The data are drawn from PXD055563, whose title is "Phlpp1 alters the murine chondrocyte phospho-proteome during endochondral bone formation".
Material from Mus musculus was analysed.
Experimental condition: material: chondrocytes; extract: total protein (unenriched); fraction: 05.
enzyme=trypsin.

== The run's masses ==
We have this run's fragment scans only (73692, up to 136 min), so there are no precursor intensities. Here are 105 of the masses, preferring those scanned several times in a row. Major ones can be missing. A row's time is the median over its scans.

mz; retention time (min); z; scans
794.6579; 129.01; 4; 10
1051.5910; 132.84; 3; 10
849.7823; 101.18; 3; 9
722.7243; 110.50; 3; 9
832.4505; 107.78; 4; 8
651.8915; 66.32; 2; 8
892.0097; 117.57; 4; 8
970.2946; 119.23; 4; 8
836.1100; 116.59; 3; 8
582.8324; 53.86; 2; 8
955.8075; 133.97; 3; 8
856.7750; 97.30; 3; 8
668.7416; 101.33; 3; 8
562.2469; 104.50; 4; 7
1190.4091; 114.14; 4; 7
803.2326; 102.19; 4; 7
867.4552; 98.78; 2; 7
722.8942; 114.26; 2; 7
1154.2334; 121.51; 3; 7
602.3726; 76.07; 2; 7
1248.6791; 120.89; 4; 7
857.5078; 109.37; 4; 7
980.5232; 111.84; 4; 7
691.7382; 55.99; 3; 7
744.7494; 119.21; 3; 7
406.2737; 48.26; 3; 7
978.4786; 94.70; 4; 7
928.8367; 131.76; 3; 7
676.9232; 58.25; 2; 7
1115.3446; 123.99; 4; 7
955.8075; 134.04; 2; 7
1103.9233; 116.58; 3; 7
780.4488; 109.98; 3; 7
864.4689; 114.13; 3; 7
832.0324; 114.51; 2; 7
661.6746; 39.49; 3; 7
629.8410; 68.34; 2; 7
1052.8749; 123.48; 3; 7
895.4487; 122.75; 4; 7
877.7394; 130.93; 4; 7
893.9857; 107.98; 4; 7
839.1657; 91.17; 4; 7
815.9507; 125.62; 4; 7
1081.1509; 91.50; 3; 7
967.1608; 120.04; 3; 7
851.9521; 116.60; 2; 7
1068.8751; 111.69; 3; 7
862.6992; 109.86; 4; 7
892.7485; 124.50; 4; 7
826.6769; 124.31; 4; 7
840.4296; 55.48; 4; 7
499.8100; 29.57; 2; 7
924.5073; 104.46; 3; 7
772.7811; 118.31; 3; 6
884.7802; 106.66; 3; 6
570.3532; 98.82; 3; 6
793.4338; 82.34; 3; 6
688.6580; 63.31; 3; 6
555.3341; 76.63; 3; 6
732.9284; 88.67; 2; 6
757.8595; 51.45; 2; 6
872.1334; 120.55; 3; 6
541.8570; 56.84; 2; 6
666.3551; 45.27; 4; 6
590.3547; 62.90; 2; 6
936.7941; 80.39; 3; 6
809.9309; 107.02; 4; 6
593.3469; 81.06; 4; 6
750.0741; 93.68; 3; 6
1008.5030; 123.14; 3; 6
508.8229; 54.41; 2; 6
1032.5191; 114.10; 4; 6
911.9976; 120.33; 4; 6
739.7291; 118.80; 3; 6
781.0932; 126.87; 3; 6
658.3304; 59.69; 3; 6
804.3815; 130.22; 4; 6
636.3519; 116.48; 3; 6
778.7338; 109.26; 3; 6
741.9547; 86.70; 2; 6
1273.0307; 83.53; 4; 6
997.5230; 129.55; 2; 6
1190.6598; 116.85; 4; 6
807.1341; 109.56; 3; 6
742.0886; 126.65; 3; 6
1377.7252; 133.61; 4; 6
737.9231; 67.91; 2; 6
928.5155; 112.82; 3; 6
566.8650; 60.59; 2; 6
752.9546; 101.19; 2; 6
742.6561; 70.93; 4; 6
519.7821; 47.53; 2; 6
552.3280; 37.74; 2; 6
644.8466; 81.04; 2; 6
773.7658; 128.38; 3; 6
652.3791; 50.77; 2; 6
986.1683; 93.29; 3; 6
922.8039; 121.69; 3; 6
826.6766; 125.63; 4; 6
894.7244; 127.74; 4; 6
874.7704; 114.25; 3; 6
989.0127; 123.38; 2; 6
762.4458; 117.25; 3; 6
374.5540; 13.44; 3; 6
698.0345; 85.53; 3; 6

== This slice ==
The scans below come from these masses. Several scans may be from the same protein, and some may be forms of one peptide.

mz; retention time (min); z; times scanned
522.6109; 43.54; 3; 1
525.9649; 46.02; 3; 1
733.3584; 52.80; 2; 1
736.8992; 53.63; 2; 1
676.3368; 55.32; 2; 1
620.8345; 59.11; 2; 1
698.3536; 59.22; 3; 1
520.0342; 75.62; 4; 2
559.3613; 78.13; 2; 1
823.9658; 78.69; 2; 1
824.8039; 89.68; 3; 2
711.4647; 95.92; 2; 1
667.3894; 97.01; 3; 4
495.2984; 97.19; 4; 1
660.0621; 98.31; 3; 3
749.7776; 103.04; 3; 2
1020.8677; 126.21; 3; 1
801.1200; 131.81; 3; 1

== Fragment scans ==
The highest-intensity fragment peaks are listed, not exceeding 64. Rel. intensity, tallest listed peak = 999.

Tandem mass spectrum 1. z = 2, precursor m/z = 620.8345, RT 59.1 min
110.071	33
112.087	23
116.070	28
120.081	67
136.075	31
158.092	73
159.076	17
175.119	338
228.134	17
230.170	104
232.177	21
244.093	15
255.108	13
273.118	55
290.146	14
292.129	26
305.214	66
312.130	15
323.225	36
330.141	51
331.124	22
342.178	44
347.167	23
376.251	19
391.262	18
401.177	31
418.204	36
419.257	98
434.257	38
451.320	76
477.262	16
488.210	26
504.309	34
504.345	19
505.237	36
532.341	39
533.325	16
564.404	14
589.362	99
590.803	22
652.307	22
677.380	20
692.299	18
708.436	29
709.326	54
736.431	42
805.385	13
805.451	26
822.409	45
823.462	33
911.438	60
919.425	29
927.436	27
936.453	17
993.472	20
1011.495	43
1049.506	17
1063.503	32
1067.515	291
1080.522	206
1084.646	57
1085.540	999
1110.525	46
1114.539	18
Interpretation: [TMTpro]-NLGFSAGDR
Reliability: very high, 99%
Source protein: Bifunctional 3'-phosphoadenosine 5'-phosphosulfate synthase 2 (Papss2, O88428)
Peaks accounted for:
112.087,immonium R-NH3
120.081,immonium F
158.092,y1-NH3
175.119,y1
244.093,AGD internal
273.118,y2-NH3
290.146,y2
292.129,GFS internal
305.214,whole tag
330.141,y3-NH3
331.124,SAGD internal
347.167,y3
391.262,a1
401.177,y4-NH3
418.204,y4
419.257,b1
488.210,y5-NH3
504.345,a2
505.237,y5
532.341,b2
589.362,b3
652.307,y6
692.299,y7-NH3
708.436,a4
709.326,y7
736.431,b4
805.385,y8-NH3
805.451,b5-H2O
822.409,y8
823.462,b5

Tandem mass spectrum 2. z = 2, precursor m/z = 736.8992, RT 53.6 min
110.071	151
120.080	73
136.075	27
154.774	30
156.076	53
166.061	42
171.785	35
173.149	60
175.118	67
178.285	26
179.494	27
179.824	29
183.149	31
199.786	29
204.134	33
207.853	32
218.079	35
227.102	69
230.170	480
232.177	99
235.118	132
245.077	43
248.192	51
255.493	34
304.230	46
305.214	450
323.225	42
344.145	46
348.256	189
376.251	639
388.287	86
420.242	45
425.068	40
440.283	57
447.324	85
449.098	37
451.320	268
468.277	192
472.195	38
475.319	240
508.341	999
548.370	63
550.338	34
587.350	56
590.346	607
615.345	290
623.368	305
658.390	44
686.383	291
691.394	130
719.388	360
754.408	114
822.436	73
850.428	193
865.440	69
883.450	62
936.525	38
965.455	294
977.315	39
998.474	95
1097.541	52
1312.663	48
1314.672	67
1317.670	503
Interpretation: [TMTpro]-AVDEMN[Deamidated]GK[TMTpro]
Reliability: very high, 99%
Source protein: Polyadenylate-binding protein 1 (Pabpc1, P29341)
Peaks accounted for:
245.077,DE internal
305.214,whole tag
344.145,VDE internal
348.256,a1
376.251,b1
447.324,a2
451.320,y1
475.319,b2
508.341,y2
590.346,b3
623.368,y3
691.394,a4
719.388,b4
754.408,y4
822.436,a5
850.428,b5
865.440,y5-H2O
883.450,y5
965.455,b6
998.474,y6
1097.541,y7

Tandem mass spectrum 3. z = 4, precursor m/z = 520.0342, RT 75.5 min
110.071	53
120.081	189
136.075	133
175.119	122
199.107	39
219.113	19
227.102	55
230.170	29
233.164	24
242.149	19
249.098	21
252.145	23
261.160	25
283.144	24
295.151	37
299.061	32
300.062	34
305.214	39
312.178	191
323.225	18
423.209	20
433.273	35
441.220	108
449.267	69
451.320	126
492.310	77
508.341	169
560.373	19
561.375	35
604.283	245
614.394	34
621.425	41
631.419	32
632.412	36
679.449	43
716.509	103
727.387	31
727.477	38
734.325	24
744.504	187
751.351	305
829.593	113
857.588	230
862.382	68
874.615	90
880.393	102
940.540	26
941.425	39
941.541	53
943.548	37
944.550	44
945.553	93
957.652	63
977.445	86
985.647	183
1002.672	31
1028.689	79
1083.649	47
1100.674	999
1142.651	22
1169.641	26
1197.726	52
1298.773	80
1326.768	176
Interpretation: [TMTpro]-RVALLQDPEFYEHR
Reliability: very high, 99%
Source protein: Bifunctional 3'-phosphoadenosine 5'-phosphosulfate synthase 2 (Papss2, O88428)
Peaks accounted for:
110.071,immonium H
120.081,immonium F
136.075,immonium Y
175.119,y1
199.107,PE-CO internal
227.102,PE internal
242.149,LQ internal
295.151,y2-NH3
305.214,whole tag
312.178,y2
423.209,y3-H2O
441.220,y3
604.283,y4
614.394,b3-NH3
631.419,b3
716.509,a4
727.477,b4-NH3
734.325,y5-NH3
744.504,b4
751.351,y5
829.593,a5
857.588,b5
862.382,y6-H2O
880.393,y6
957.652,a6
977.445,y7
985.647,b6
1083.649,b7-NH3
1100.674,b7
1197.726,b8
1298.773,a9
1326.768,b9

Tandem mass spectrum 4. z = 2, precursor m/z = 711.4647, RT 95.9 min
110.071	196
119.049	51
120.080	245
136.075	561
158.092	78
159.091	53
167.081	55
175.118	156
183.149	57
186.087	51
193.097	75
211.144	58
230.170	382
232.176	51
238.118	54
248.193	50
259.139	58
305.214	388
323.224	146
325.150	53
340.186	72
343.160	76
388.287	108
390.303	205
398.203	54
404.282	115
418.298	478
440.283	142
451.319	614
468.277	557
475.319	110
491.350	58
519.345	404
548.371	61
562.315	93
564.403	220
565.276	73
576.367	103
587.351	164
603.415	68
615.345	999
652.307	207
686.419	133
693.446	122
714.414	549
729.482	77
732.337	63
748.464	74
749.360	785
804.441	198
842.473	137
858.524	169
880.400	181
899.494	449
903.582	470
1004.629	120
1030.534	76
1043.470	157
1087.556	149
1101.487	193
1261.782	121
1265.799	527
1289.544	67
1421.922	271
Interpretation: [TMTpro]-LTPLELK[TMTpro]
Reliability: very high, 99%
Source protein: Bifunctional 3'-phosphoadenosine 5'-phosphosulfate synthase 2 (Papss2, O88428) (or a close relative)
Peaks accounted for:
305.214,whole tag
340.186,PLE internal
390.303,a1
418.298,b1
451.319,y1
491.350,a2
519.345,b2
564.403,y2
693.446,y3
729.482,b4
858.524,b5
903.582,y5
1004.629,y6
1421.922,prec
Probable second peptide in the scan: [TMTpro]-YFVQGMGYMPSASMTR (3+), giving y1 175.118, y5 565.276, b2 615.345, y6 652.307, b3 714.414, y7 749.360, b4 842.473, y8 880.400, b5 899.494, b6 1030.534, y9 1043.470, b7 1087.556

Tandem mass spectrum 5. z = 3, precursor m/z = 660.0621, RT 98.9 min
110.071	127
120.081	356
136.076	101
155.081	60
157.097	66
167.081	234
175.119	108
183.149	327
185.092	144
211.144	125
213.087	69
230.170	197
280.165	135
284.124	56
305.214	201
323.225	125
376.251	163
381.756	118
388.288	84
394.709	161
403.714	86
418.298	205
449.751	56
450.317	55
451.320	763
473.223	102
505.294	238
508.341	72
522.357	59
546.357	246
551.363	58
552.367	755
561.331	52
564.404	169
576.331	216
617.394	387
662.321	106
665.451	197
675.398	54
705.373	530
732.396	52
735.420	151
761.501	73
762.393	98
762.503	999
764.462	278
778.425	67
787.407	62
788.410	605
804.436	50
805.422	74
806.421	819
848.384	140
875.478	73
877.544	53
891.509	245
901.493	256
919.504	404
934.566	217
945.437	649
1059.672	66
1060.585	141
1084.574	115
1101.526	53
Interpretation: [TMTpro]-AEAETLPSLPITK[TMTpro]
Reliability: very high, 99%
Source protein: Bifunctional 3'-phosphoadenosine 5'-phosphosulfate synthase 2 (Papss2, O88428)
Peaks accounted for:
157.097,PS-CO internal
167.081,PS-H2O internal
183.149,LP-CO internal
185.092,PS internal
211.144,LP internal
305.214,whole tag
376.251,b1
381.756,y4²⁺
451.320,y1
505.294,b2
552.367,y2
576.331,b3
665.451,y3
705.373,b4
762.503,y4
778.425,a5
788.410,b5-H2O
806.421,b5
891.509,a6
901.493,b6-H2O
919.504,b6
1059.672,y7

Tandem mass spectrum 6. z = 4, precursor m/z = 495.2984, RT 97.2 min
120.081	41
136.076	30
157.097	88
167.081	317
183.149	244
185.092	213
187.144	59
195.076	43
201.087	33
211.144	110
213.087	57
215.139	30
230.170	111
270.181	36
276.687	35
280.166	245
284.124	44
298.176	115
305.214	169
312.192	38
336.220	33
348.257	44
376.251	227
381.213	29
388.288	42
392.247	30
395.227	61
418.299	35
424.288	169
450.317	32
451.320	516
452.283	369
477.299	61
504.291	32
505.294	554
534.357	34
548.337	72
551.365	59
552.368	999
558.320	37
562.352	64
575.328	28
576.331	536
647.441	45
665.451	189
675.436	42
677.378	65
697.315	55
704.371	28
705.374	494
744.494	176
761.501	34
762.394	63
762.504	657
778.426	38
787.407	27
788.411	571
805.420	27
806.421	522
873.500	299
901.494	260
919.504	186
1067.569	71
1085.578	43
Same neutral mass as scan 5, in a different charge state, but 2 min earlier. Shared peaks include scan 5's b3, b4, b5, b6, y1, y2, y3 and y4.
Interpretation: [TMTpro]-AEAETLPSLPITK[TMTpro]
Reliability: very high, 99%
Source protein: Bifunctional 3'-phosphoadenosine 5'-phosphosulfate synthase 2 (Papss2, O88428)
Peaks accounted for:
157.097,PS-CO internal
167.081,PS-H2O internal
183.149,LP-CO internal
185.092,PS internal
187.144,TL-CO internal
201.087,EA internal
211.144,LP internal
215.139,TL internal
276.687,y2²⁺
280.166,LPS-H2O internal
298.176,LPS internal
305.214,whole tag
312.192,TLP internal
348.257,a1
376.251,b1
395.227,PSLP internal
451.320,y1
477.299,a2
505.294,b2
534.357,y2-H2O
548.337,a3
552.368,y2
558.320,b3-H2O
576.331,b3
647.441,y3-H2O
665.451,y3
677.378,a4
705.374,b4
744.494,y4-H2O
762.504,y4
778.426,a5
788.411,b5-H2O
806.421,b5
901.494,b6-H2O
919.504,b6
1085.578,b8-H2O

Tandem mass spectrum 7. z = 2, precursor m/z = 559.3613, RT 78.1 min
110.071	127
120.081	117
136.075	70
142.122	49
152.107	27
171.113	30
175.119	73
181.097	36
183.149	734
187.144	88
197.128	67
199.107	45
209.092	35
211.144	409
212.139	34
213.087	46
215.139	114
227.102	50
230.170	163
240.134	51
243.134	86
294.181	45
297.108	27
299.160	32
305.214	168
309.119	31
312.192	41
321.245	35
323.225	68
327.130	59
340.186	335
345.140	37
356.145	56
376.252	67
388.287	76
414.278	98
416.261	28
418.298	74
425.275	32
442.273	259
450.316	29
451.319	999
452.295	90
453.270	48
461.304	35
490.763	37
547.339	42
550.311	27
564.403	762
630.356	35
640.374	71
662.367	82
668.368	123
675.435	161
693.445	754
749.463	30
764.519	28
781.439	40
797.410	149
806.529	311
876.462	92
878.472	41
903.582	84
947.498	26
Against scan 4, this peptide measures about 304.21 Da lighter. Shared peaks include scan 4's y1, y2, y3 and y5. Moved by the same mass: that scan's b2 to 215.139, b4 to 425.275.
Interpretation: LTPLELK[TMTpro]
Reliability: very high, 98%
Source protein: Bifunctional 3'-phosphoadenosine 5'-phosphosulfate synthase 2 (Papss2, O88428) (or a close relative)
Peaks accounted for:
171.113,TP-CO internal
181.097,TP-H2O internal
183.149,PL-CO internal
187.144,a2
197.128,b2-H2O
199.107,TP internal
211.144,PL internal
215.139,b2
243.134,LE internal
294.181,b3-H2O
305.214,whole tag
312.192,b3
340.186,PLE internal
425.275,b4
451.319,y1
452.295,y5²⁺
453.270,PLEL internal
564.403,y2
675.435,y3-H2O
693.445,y3
806.529,y4
903.582,y5

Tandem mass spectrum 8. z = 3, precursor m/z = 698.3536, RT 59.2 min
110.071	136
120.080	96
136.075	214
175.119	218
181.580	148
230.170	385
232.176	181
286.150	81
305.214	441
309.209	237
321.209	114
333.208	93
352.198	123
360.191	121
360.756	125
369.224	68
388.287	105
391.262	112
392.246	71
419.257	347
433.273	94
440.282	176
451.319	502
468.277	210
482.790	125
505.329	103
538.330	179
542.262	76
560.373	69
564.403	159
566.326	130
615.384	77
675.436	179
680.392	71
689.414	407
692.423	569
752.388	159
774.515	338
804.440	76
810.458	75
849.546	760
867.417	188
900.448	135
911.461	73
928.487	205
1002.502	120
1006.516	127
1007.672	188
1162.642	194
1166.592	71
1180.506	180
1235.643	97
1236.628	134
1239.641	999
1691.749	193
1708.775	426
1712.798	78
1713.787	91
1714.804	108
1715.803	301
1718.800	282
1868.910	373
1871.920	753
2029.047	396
Interpretation: [TMTpro]-NFGEDM[Oxidation]DDERLK[TMTpro]
Reliability: very high, 99%
Source protein: Polyadenylate-binding protein 1 (Pabpc1, P29341)
Peaks accounted for:
120.080,immonium F
305.214,whole tag
360.756,y3²⁺
391.262,a1
419.257,b1
451.319,y1
482.790,y5²⁺
538.330,a2
564.403,y2
566.326,b2
752.388,b4
849.546,y4
867.417,b5
1162.642,y7-CH4SO
1180.506,b8-CH4SO

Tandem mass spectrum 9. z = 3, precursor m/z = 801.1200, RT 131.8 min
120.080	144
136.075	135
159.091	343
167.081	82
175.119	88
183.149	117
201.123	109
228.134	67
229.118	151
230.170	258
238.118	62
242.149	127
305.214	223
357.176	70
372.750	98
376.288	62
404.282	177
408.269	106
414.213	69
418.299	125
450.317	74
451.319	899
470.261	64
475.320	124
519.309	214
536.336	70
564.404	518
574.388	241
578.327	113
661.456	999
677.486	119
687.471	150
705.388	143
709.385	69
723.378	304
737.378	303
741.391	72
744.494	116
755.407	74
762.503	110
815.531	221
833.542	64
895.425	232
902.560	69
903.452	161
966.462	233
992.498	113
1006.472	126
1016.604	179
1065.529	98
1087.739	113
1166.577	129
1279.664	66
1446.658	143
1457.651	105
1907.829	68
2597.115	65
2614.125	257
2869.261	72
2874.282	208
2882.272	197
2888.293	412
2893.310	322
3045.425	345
Interpretation: LDLQWVQILSEGWATPLK[TMTpro]
Reliability: high, 90%
Source protein: Bifunctional 3'-phosphoadenosine 5'-phosphosulfate synthase 2 (Papss2, O88428)
Peaks accounted for:
159.091,immonium W
201.123,a2
229.118,b2
305.214,whole tag
357.176,DLQ internal
372.750,y4-H2O²⁺
408.269,y5-H2O²⁺
414.213,QWV internal
451.319,y1
470.261,b4
564.404,y2
661.456,y3
744.494,y4-H2O
755.407,b6
762.503,y4
815.531,y5-H2O
833.542,y5

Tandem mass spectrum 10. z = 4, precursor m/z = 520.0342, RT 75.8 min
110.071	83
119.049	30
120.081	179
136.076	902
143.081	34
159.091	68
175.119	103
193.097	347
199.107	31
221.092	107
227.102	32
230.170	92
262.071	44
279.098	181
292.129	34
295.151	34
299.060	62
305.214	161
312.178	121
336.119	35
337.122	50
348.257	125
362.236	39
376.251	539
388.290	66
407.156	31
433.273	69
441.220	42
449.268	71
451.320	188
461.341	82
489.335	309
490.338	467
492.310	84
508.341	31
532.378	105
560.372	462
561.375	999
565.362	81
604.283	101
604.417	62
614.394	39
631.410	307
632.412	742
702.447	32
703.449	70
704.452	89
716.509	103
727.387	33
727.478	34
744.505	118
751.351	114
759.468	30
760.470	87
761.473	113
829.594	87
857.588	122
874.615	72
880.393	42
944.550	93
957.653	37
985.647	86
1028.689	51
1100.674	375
Same precursor as scan 3 and at about the same time. The peaks in common include scan 3's b6, b7, y1, y2, y3, y4, y5 and y6.
Interpretation: [TMTpro]-RVALLQDPEFYEHR
Reliability: very high, 99%
Source protein: Bifunctional 3'-phosphoadenosine 5'-phosphosulfate synthase 2 (Papss2, O88428)
Peaks accounted for:
110.071,immonium H
120.081,immonium F
136.076,immonium Y
175.119,y1
295.151,y2-NH3
305.214,whole tag
312.178,y2
441.220,y3
604.283,y4
614.394,b3-NH3
716.509,a4
727.478,b4-NH3
744.505,b4
751.351,y5
829.594,a5
857.588,b5
880.393,y6
957.653,a6
985.647,b6
1100.674,b7

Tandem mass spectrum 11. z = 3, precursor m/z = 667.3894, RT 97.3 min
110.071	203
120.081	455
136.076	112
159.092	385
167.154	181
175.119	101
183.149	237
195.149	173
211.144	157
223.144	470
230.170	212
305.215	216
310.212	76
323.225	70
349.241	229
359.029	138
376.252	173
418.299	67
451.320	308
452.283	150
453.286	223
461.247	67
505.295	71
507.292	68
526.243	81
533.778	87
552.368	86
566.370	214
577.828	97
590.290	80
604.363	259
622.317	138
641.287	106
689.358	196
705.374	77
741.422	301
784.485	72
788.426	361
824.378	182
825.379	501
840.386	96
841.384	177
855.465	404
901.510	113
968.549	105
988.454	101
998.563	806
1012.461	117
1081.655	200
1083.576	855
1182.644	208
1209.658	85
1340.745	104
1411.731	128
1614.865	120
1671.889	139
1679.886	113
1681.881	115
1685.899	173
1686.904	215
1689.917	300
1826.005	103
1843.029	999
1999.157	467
Interpretation: no confident match

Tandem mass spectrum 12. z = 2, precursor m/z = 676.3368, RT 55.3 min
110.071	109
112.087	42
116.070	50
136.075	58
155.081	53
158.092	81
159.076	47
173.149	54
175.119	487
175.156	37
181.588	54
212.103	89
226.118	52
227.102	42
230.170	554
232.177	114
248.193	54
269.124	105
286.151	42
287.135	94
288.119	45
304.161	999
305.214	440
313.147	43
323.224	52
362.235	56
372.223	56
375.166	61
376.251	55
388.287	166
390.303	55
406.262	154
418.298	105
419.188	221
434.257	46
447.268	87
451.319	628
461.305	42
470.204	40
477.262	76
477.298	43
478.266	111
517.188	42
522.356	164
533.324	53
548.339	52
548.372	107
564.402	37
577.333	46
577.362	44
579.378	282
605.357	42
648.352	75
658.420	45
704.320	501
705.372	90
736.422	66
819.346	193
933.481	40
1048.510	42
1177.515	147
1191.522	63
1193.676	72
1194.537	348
Interpretation: [TMTpro]-LDDGIDDER
Reliability: very high, 99%
Source protein: Polyadenylate-binding protein 1 (Pabpc1, P29341)
Peaks accounted for:
112.087,immonium R-NH3
158.092,y1-NH3
175.119,y1
286.151,y2-H2O
287.135,y2-NH3
304.161,y2
305.214,whole tag
390.303,a1
418.298,b1
419.188,y3
517.188,y4-NH3
533.324,b2
648.352,b3
704.320,y6
705.372,b4
819.346,y7
933.481,b6
1048.510,b7

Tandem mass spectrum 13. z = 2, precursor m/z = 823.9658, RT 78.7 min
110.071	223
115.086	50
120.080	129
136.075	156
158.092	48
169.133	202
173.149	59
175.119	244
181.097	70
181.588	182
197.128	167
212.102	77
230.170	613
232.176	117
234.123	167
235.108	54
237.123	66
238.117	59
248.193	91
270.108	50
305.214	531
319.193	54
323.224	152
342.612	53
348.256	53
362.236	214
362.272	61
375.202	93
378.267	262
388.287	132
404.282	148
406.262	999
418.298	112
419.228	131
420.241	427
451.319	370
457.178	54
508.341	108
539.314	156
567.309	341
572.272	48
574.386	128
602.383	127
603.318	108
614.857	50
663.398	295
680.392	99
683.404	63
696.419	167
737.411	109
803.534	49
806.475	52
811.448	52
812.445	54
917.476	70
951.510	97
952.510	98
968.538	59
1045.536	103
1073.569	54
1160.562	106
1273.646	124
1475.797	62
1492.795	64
Interpretation: [TMTpro]-DFIGVDSTGK[TMTpro]
Reliability: very high, 99%
Source protein: Translation initiation factor eIF2B subunit gamma (Eif2b3, B1AUN2)
Peaks accounted for:
120.080,immonium F
305.214,whole tag
420.241,b1
451.319,y1
508.341,y2
539.314,a2
567.309,b2
680.392,b3
696.419,y4
737.411,b4
811.448,y5
812.445,y5+i
951.510,b6
952.510,b6+i

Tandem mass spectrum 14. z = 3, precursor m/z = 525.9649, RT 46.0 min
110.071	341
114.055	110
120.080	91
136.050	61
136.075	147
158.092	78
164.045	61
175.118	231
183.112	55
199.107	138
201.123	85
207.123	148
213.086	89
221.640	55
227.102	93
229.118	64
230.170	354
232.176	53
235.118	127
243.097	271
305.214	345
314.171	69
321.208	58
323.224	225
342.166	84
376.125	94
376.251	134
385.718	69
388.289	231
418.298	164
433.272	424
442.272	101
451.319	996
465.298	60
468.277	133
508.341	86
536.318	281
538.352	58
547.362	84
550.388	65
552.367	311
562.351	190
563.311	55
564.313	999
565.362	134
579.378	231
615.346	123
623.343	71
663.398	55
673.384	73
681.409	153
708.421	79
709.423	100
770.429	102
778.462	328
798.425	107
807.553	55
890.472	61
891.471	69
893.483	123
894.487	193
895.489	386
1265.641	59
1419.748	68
Interpretation: [TMTpro]-AGMPHPETK[TMTpro]
Reliability: very high, 99%
Source protein: Bifunctional 3'-phosphoadenosine 5'-phosphosulfate synthase 2 (Papss2, O88428)
Peaks accounted for:
110.071,immonium H
199.107,PE-CO internal
207.123,PH-CO internal
227.102,PE internal
235.118,PH internal
305.214,whole tag
376.251,b1
433.272,b2
451.319,y1
536.318,a3
552.367,y2
564.313,b3
663.398,y3-H2O
681.409,y3
770.429,a5
778.462,y4
798.425,b5

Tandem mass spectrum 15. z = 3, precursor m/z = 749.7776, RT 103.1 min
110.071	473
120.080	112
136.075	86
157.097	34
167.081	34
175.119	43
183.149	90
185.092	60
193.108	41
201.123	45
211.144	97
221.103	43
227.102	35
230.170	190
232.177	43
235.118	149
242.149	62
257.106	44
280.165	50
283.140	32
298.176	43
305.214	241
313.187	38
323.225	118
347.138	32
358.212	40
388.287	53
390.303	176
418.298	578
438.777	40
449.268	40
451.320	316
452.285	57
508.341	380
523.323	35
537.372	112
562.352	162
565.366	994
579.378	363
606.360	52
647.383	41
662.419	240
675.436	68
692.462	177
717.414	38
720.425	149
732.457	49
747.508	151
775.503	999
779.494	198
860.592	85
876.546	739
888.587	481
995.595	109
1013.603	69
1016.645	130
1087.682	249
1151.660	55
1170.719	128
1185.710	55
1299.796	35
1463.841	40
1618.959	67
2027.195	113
Interpretation: [TMTpro]-LFPLIQAM[Oxidation]HPSLAGK[TMTpro]
Reliability: very high, 99%
Source protein: Polyadenylate-binding protein 1 (Pabpc1, P29341)
Peaks accounted for:
110.071,immonium H
120.080,immonium F
157.097,PS-CO internal
167.081,PS-H2O internal
183.149,PL-CO internal
185.092,PS internal
201.123,SL internal
211.144,PL internal
235.118,HP internal
242.149,IQ internal
280.165,PSL-H2O internal
298.176,PSL internal
305.214,whole tag
313.187,IQA internal
347.138,QAM[Oxidation] internal
358.212,FPL internal
390.303,a1
418.298,b1
438.777,y6²⁺
451.320,y1
452.285,PLIQ internal
508.341,y2
523.323,PLIQA internal
537.372,a2
562.352,y3-NH3
565.366,b2
579.378,y3
662.419,b3
675.436,y4-NH3
692.462,y4
747.508,a4
775.503,b4
779.494,y5
860.592,a5
876.546,y6
888.587,b5
995.595,y7-H2O
1013.603,y7
1016.645,b6
1087.682,b7
1170.719,b8-CH4SO
1618.959,y13-CH4SO

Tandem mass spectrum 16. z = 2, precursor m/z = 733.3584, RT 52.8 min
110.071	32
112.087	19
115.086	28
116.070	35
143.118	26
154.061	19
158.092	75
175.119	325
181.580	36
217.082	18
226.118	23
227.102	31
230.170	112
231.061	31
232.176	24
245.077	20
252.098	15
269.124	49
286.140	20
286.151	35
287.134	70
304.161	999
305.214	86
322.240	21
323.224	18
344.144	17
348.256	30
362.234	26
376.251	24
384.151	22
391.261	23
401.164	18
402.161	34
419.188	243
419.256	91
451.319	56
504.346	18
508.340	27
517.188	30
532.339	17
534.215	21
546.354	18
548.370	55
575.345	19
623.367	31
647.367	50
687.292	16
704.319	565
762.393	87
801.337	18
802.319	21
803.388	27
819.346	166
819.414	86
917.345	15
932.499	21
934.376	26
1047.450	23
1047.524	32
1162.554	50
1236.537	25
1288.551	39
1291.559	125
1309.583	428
Against scan 12, this peptide measures about 114.04 Da heavier. Shared peaks include scan 12's y1, y2, y3, y6 and y7. Shifted by that mass: that scan's b1 to 532.339 (b2 here), b2 to 647.367 (b3 here), b3 to 762.393 (b4 here), b4 to 819.414 (b5 here), b6 to 1047.524 (b7 here).
Interpretation: [TMTpro]-NLDDGIDDER
Reliability: very high, 99%
Source protein: Polyadenylate-binding protein 1 (Pabpc1, P29341)
Peaks accounted for:
112.087,immonium R-NH3
158.092,y1-NH3
175.119,y1
217.082,DE-CO internal
231.061,DD internal
245.077,DE internal
286.140,DGI internal
286.151,y2-H2O
287.134,y2-NH3
304.161,y2
305.214,whole tag
344.144,LDD internal
391.261,a1
401.164,LDDG internal
402.161,y3-NH3
419.188,y3
419.256,b1
504.346,a2
517.188,y4-NH3
532.339,b2
534.215,y4
647.367,b3
687.292,y6-NH3
704.319,y6
762.393,b4
801.337,y7-H2O
802.319,y7-NH3
819.346,y7
819.414,b5
917.345,y8-NH3
932.499,b6
934.376,y8
1047.450,y9
1047.524,b7
1162.554,b8

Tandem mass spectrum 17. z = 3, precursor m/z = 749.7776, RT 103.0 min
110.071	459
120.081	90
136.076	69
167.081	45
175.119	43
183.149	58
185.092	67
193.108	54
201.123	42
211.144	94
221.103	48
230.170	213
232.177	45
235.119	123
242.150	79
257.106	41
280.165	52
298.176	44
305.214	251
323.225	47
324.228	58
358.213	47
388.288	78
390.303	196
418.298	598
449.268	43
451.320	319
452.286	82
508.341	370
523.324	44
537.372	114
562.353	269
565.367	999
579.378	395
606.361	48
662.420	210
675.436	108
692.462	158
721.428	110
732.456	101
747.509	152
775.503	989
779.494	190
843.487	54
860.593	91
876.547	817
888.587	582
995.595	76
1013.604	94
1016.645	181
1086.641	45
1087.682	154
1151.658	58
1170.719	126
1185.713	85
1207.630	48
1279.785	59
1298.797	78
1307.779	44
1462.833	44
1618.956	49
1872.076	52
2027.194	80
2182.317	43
Same precursor as scan 15 and at about the same time. The peaks in common include scan 15's b7, y1, y2, y3, y4, y5, y6 and y7.
Interpretation: [TMTpro]-LFPLIQAM[Oxidation]HPSLAGK[TMTpro]
Reliability: very high, 99%
Source protein: Polyadenylate-binding protein 1 (Pabpc1, P29341)
Peaks accounted for:
110.071,immonium H
120.081,immonium F
167.081,PS-H2O internal
183.149,PL-CO internal
185.092,PS internal
201.123,SL internal
211.144,PL internal
235.119,HP internal
242.150,IQ internal
280.165,PSL-H2O internal
298.176,PSL internal
305.214,whole tag
324.228,PLI internal
358.213,FPL internal
390.303,a1
418.298,b1
451.320,y1
452.286,PLIQ internal
508.341,y2
523.324,PLIQA internal
537.372,a2
562.353,y3-NH3
565.367,b2
579.378,y3
662.420,b3
675.436,y4-NH3
692.462,y4
747.509,a4
775.503,b4
779.494,y5
860.593,a5
876.547,y6
888.587,b5
995.595,y7-H2O
1013.604,y7
1016.645,b6
1087.682,b7
1170.719,b8-CH4SO
1307.779,b9-CH4SO
1618.956,y13-CH4SO

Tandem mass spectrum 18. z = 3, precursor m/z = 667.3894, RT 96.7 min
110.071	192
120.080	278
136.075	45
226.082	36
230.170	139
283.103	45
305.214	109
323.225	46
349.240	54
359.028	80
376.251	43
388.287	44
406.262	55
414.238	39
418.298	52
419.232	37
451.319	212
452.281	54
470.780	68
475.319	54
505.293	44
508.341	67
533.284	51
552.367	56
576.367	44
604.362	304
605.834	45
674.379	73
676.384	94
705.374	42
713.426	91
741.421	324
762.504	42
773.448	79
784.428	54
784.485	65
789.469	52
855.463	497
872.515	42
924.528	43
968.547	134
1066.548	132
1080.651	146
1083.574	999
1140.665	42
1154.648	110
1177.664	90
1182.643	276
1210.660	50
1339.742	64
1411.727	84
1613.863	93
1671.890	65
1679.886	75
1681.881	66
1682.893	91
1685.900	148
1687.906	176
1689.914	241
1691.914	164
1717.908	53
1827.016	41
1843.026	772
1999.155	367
Interpretation: [TMTpro]-AEAETLPSLPITK[TMTpro] and a sodium ion in place of a proton (+21.982 Da), position not fixed by the fragments
Reliability: low, 40%
Source protein: Bifunctional 3'-phosphoadenosine 5'-phosphosulfate synthase 2 (Papss2, O88428), if the peptide is right
Peaks accounted for:
305.214,whole tag
376.251,b1
451.319,y1
505.293,b2
552.367,y2
762.504,y4

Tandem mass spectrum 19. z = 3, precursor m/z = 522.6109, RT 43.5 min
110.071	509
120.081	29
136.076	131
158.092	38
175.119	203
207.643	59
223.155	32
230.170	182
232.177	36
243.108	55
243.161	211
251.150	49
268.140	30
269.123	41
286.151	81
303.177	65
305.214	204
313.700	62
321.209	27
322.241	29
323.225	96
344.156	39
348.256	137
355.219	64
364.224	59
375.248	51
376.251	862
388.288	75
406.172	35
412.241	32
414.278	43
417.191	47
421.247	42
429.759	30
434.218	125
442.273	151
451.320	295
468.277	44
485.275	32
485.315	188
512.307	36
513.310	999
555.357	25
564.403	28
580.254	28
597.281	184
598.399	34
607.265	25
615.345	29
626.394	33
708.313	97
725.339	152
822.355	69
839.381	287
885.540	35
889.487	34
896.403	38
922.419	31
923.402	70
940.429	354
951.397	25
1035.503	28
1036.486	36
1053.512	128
Interpretation: [TMTpro]-AHLTNQYMQR
Reliability: very high, 99%
Source protein: Polyadenylate-binding protein 1 (Pabpc1, P29341)
Peaks accounted for:
110.071,immonium H
136.076,immonium Y
158.092,y1-NH3
175.119,y1
223.155,HL-CO internal
243.108,NQ internal
251.150,HL internal
286.151,y2-NH3
303.177,y2
305.214,whole tag
313.700,b3²⁺
344.156,TNQ internal
348.256,a1
355.219,b4-H2O²⁺
364.224,b4²⁺
376.251,b1
406.172,NQY internal
412.241,b5-H2O²⁺
417.191,y3-NH3
421.247,b5²⁺
434.218,y3
485.275,b6²⁺
485.315,a2
513.310,b2
580.254,y4-NH3
597.281,y4
598.399,a3
626.394,b3
708.313,y5-NH3
725.339,y5
822.355,y6-NH3
839.381,y6
922.419,y7-H2O
923.402,y7-NH3
940.429,y7
1035.503,y8-H2O
1036.486,y8-NH3
1053.512,y8

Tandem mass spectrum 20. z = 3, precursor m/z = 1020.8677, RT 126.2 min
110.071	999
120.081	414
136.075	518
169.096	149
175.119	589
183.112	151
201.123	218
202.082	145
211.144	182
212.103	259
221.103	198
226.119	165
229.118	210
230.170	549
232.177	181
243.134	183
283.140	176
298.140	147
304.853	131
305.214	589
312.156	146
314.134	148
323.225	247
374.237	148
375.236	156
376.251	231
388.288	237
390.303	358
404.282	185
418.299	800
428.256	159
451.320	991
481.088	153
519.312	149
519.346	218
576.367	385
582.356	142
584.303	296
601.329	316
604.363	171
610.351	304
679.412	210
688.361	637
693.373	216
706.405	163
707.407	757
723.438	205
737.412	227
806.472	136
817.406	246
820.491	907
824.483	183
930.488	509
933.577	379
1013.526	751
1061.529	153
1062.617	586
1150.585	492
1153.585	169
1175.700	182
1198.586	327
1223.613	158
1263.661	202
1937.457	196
Interpretation: [TMTpro]-ITGMLLEIDNSELLHM[Oxidation]LESPESLR
Reliability: high, 95%
Source protein: Polyadenylate-binding protein 1 (Pabpc1, P29341)
Peaks accounted for:
110.071,immonium H
175.119,y1
183.112,SL-H2O internal
201.123,SL internal
202.082,NS internal
229.118,ID internal
243.134,LE internal
305.214,whole tag
314.134,ESP internal
375.236,y3
390.303,a1
418.299,b1
519.346,b2
576.367,b3
584.303,y5-NH3
601.329,y5
679.412,a4
688.361,y6
707.407,b4
817.406,y7
820.491,b5
930.488,y8
933.577,b6
1013.526,y9-CH4SO
1062.617,b7
1150.585,y10-CH4SO
1175.700,b8
1263.661,y11-CH4SO

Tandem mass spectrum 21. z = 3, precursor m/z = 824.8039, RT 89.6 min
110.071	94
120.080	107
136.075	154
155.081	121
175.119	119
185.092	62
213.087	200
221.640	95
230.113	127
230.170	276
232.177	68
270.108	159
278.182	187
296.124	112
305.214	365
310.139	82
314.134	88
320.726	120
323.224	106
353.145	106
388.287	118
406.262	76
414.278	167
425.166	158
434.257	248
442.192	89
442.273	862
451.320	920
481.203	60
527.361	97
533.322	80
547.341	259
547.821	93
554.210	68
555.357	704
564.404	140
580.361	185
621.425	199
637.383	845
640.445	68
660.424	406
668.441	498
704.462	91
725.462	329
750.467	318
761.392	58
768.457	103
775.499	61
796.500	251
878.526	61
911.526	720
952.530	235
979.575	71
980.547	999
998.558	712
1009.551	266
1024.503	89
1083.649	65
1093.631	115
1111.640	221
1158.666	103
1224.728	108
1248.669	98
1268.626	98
Interpretation: [TMTpro]-HLIGADSLIGPDTQIGEK[TMTpro]
Reliability: very high, 99%
Source protein: Translation initiation factor eIF2B subunit gamma (Eif2b3, B1AUN2)
Peaks accounted for:
110.071,immonium H
155.081,GP internal
185.092,PD-CO internal
213.087,PD internal
221.640,b1²⁺
230.113,TQ internal
270.108,GPD internal
278.182,b2²⁺
296.124,PDT-H2O internal
305.214,whole tag
314.134,PDT internal
414.278,a1
442.192,PDTQ internal
442.273,b1
451.320,y1
527.361,a2
555.357,b2
580.361,y2
637.383,y3
640.445,a3
668.441,b3
725.462,b4
750.467,y4
796.500,b5
878.526,y5
911.526,b6
979.575,y6
980.547,b7-H2O
998.558,b7
1083.649,a8
1093.631,b8-H2O
1111.640,b8
1224.728,b9
1248.669,y9

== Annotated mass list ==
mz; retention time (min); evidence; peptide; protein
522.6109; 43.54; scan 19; [TMTpro]-AHLTNQYMQR; Pabpc1
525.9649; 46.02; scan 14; [TMTpro]-AGMPHPETK[TMTpro]; Papss2
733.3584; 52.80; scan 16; [TMTpro]-NLDDGIDDER; Pabpc1
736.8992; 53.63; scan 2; [TMTpro]-AVDEMN[Deamidated]GK[TMTpro]; Pabpc1
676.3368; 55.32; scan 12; [TMTpro]-LDDGIDDER; Pabpc1
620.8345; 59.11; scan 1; [TMTpro]-NLGFSAGDR; Papss2
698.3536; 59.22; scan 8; [TMTpro]-NFGEDM[Oxidation]DDERLK[TMTpro]; Pabpc1
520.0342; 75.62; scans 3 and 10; [TMTpro]-RVALLQDPEFYEHR; Papss2
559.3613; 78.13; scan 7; LTPLELK[TMTpro]; Papss2 (or a close relative)
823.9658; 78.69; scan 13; [TMTpro]-DFIGVDSTGK[TMTpro]; Eif2b3
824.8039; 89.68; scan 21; [TMTpro]-HLIGADSLIGPDTQIGEK[TMTpro]; Eif2b3
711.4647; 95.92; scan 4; [TMTpro]-LTPLELK[TMTpro]; Papss2 (or a close relative)
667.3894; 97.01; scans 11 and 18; [TMTpro]-AEAETLPSLPITK[TMTpro] with a sodium ion in place of a proton (+21.982 Da) (unlocalised) (only a guess); Papss2, if the peptide is right
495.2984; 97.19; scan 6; [TMTpro]-AEAETLPSLPITK[TMTpro]; Papss2
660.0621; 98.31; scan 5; [TMTpro]-AEAETLPSLPITK[TMTpro]; Papss2
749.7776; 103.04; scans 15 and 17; [TMTpro]-LFPLIQAM[Oxidation]HPSLAGK[TMTpro]; Pabpc1
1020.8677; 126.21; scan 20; [TMTpro]-ITGMLLEIDNSELLHM[Oxidation]LESPESLR; Pabpc1
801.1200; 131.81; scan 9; LDLQWVQILSEGWATPLK[TMTpro]; Papss2

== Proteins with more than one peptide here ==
- Scans 1, 3, 4, 5, 6, 7, 9, 10 and 14: 6 peptides of Bifunctional 3'-phosphoadenosine 5'-phosphosulfate synthase 2 (Papss2, O88428). These scans cover residues 89-97, 240-270, 330-343, 394-400 and 521-529 of its 621 residues. 1 of the peptides could also come from a close relative. Scan 18 may belong here too.
- Scans 2, 8, 12, 15, 16, 17, 19 and 20: 7 peptides of Polyadenylate-binding protein 1 (Pabpc1, P29341). These scans cover residues 197-208, 247-254, 300-309, 376-385 and 566-604 of its 636 residues.
- Scans 13 and 21: 2 peptides of Translation initiation factor eIF2B subunit gamma (Eif2b3, B1AUN2). These scans cover residues 156-165 and 350-367 of its 452 residues.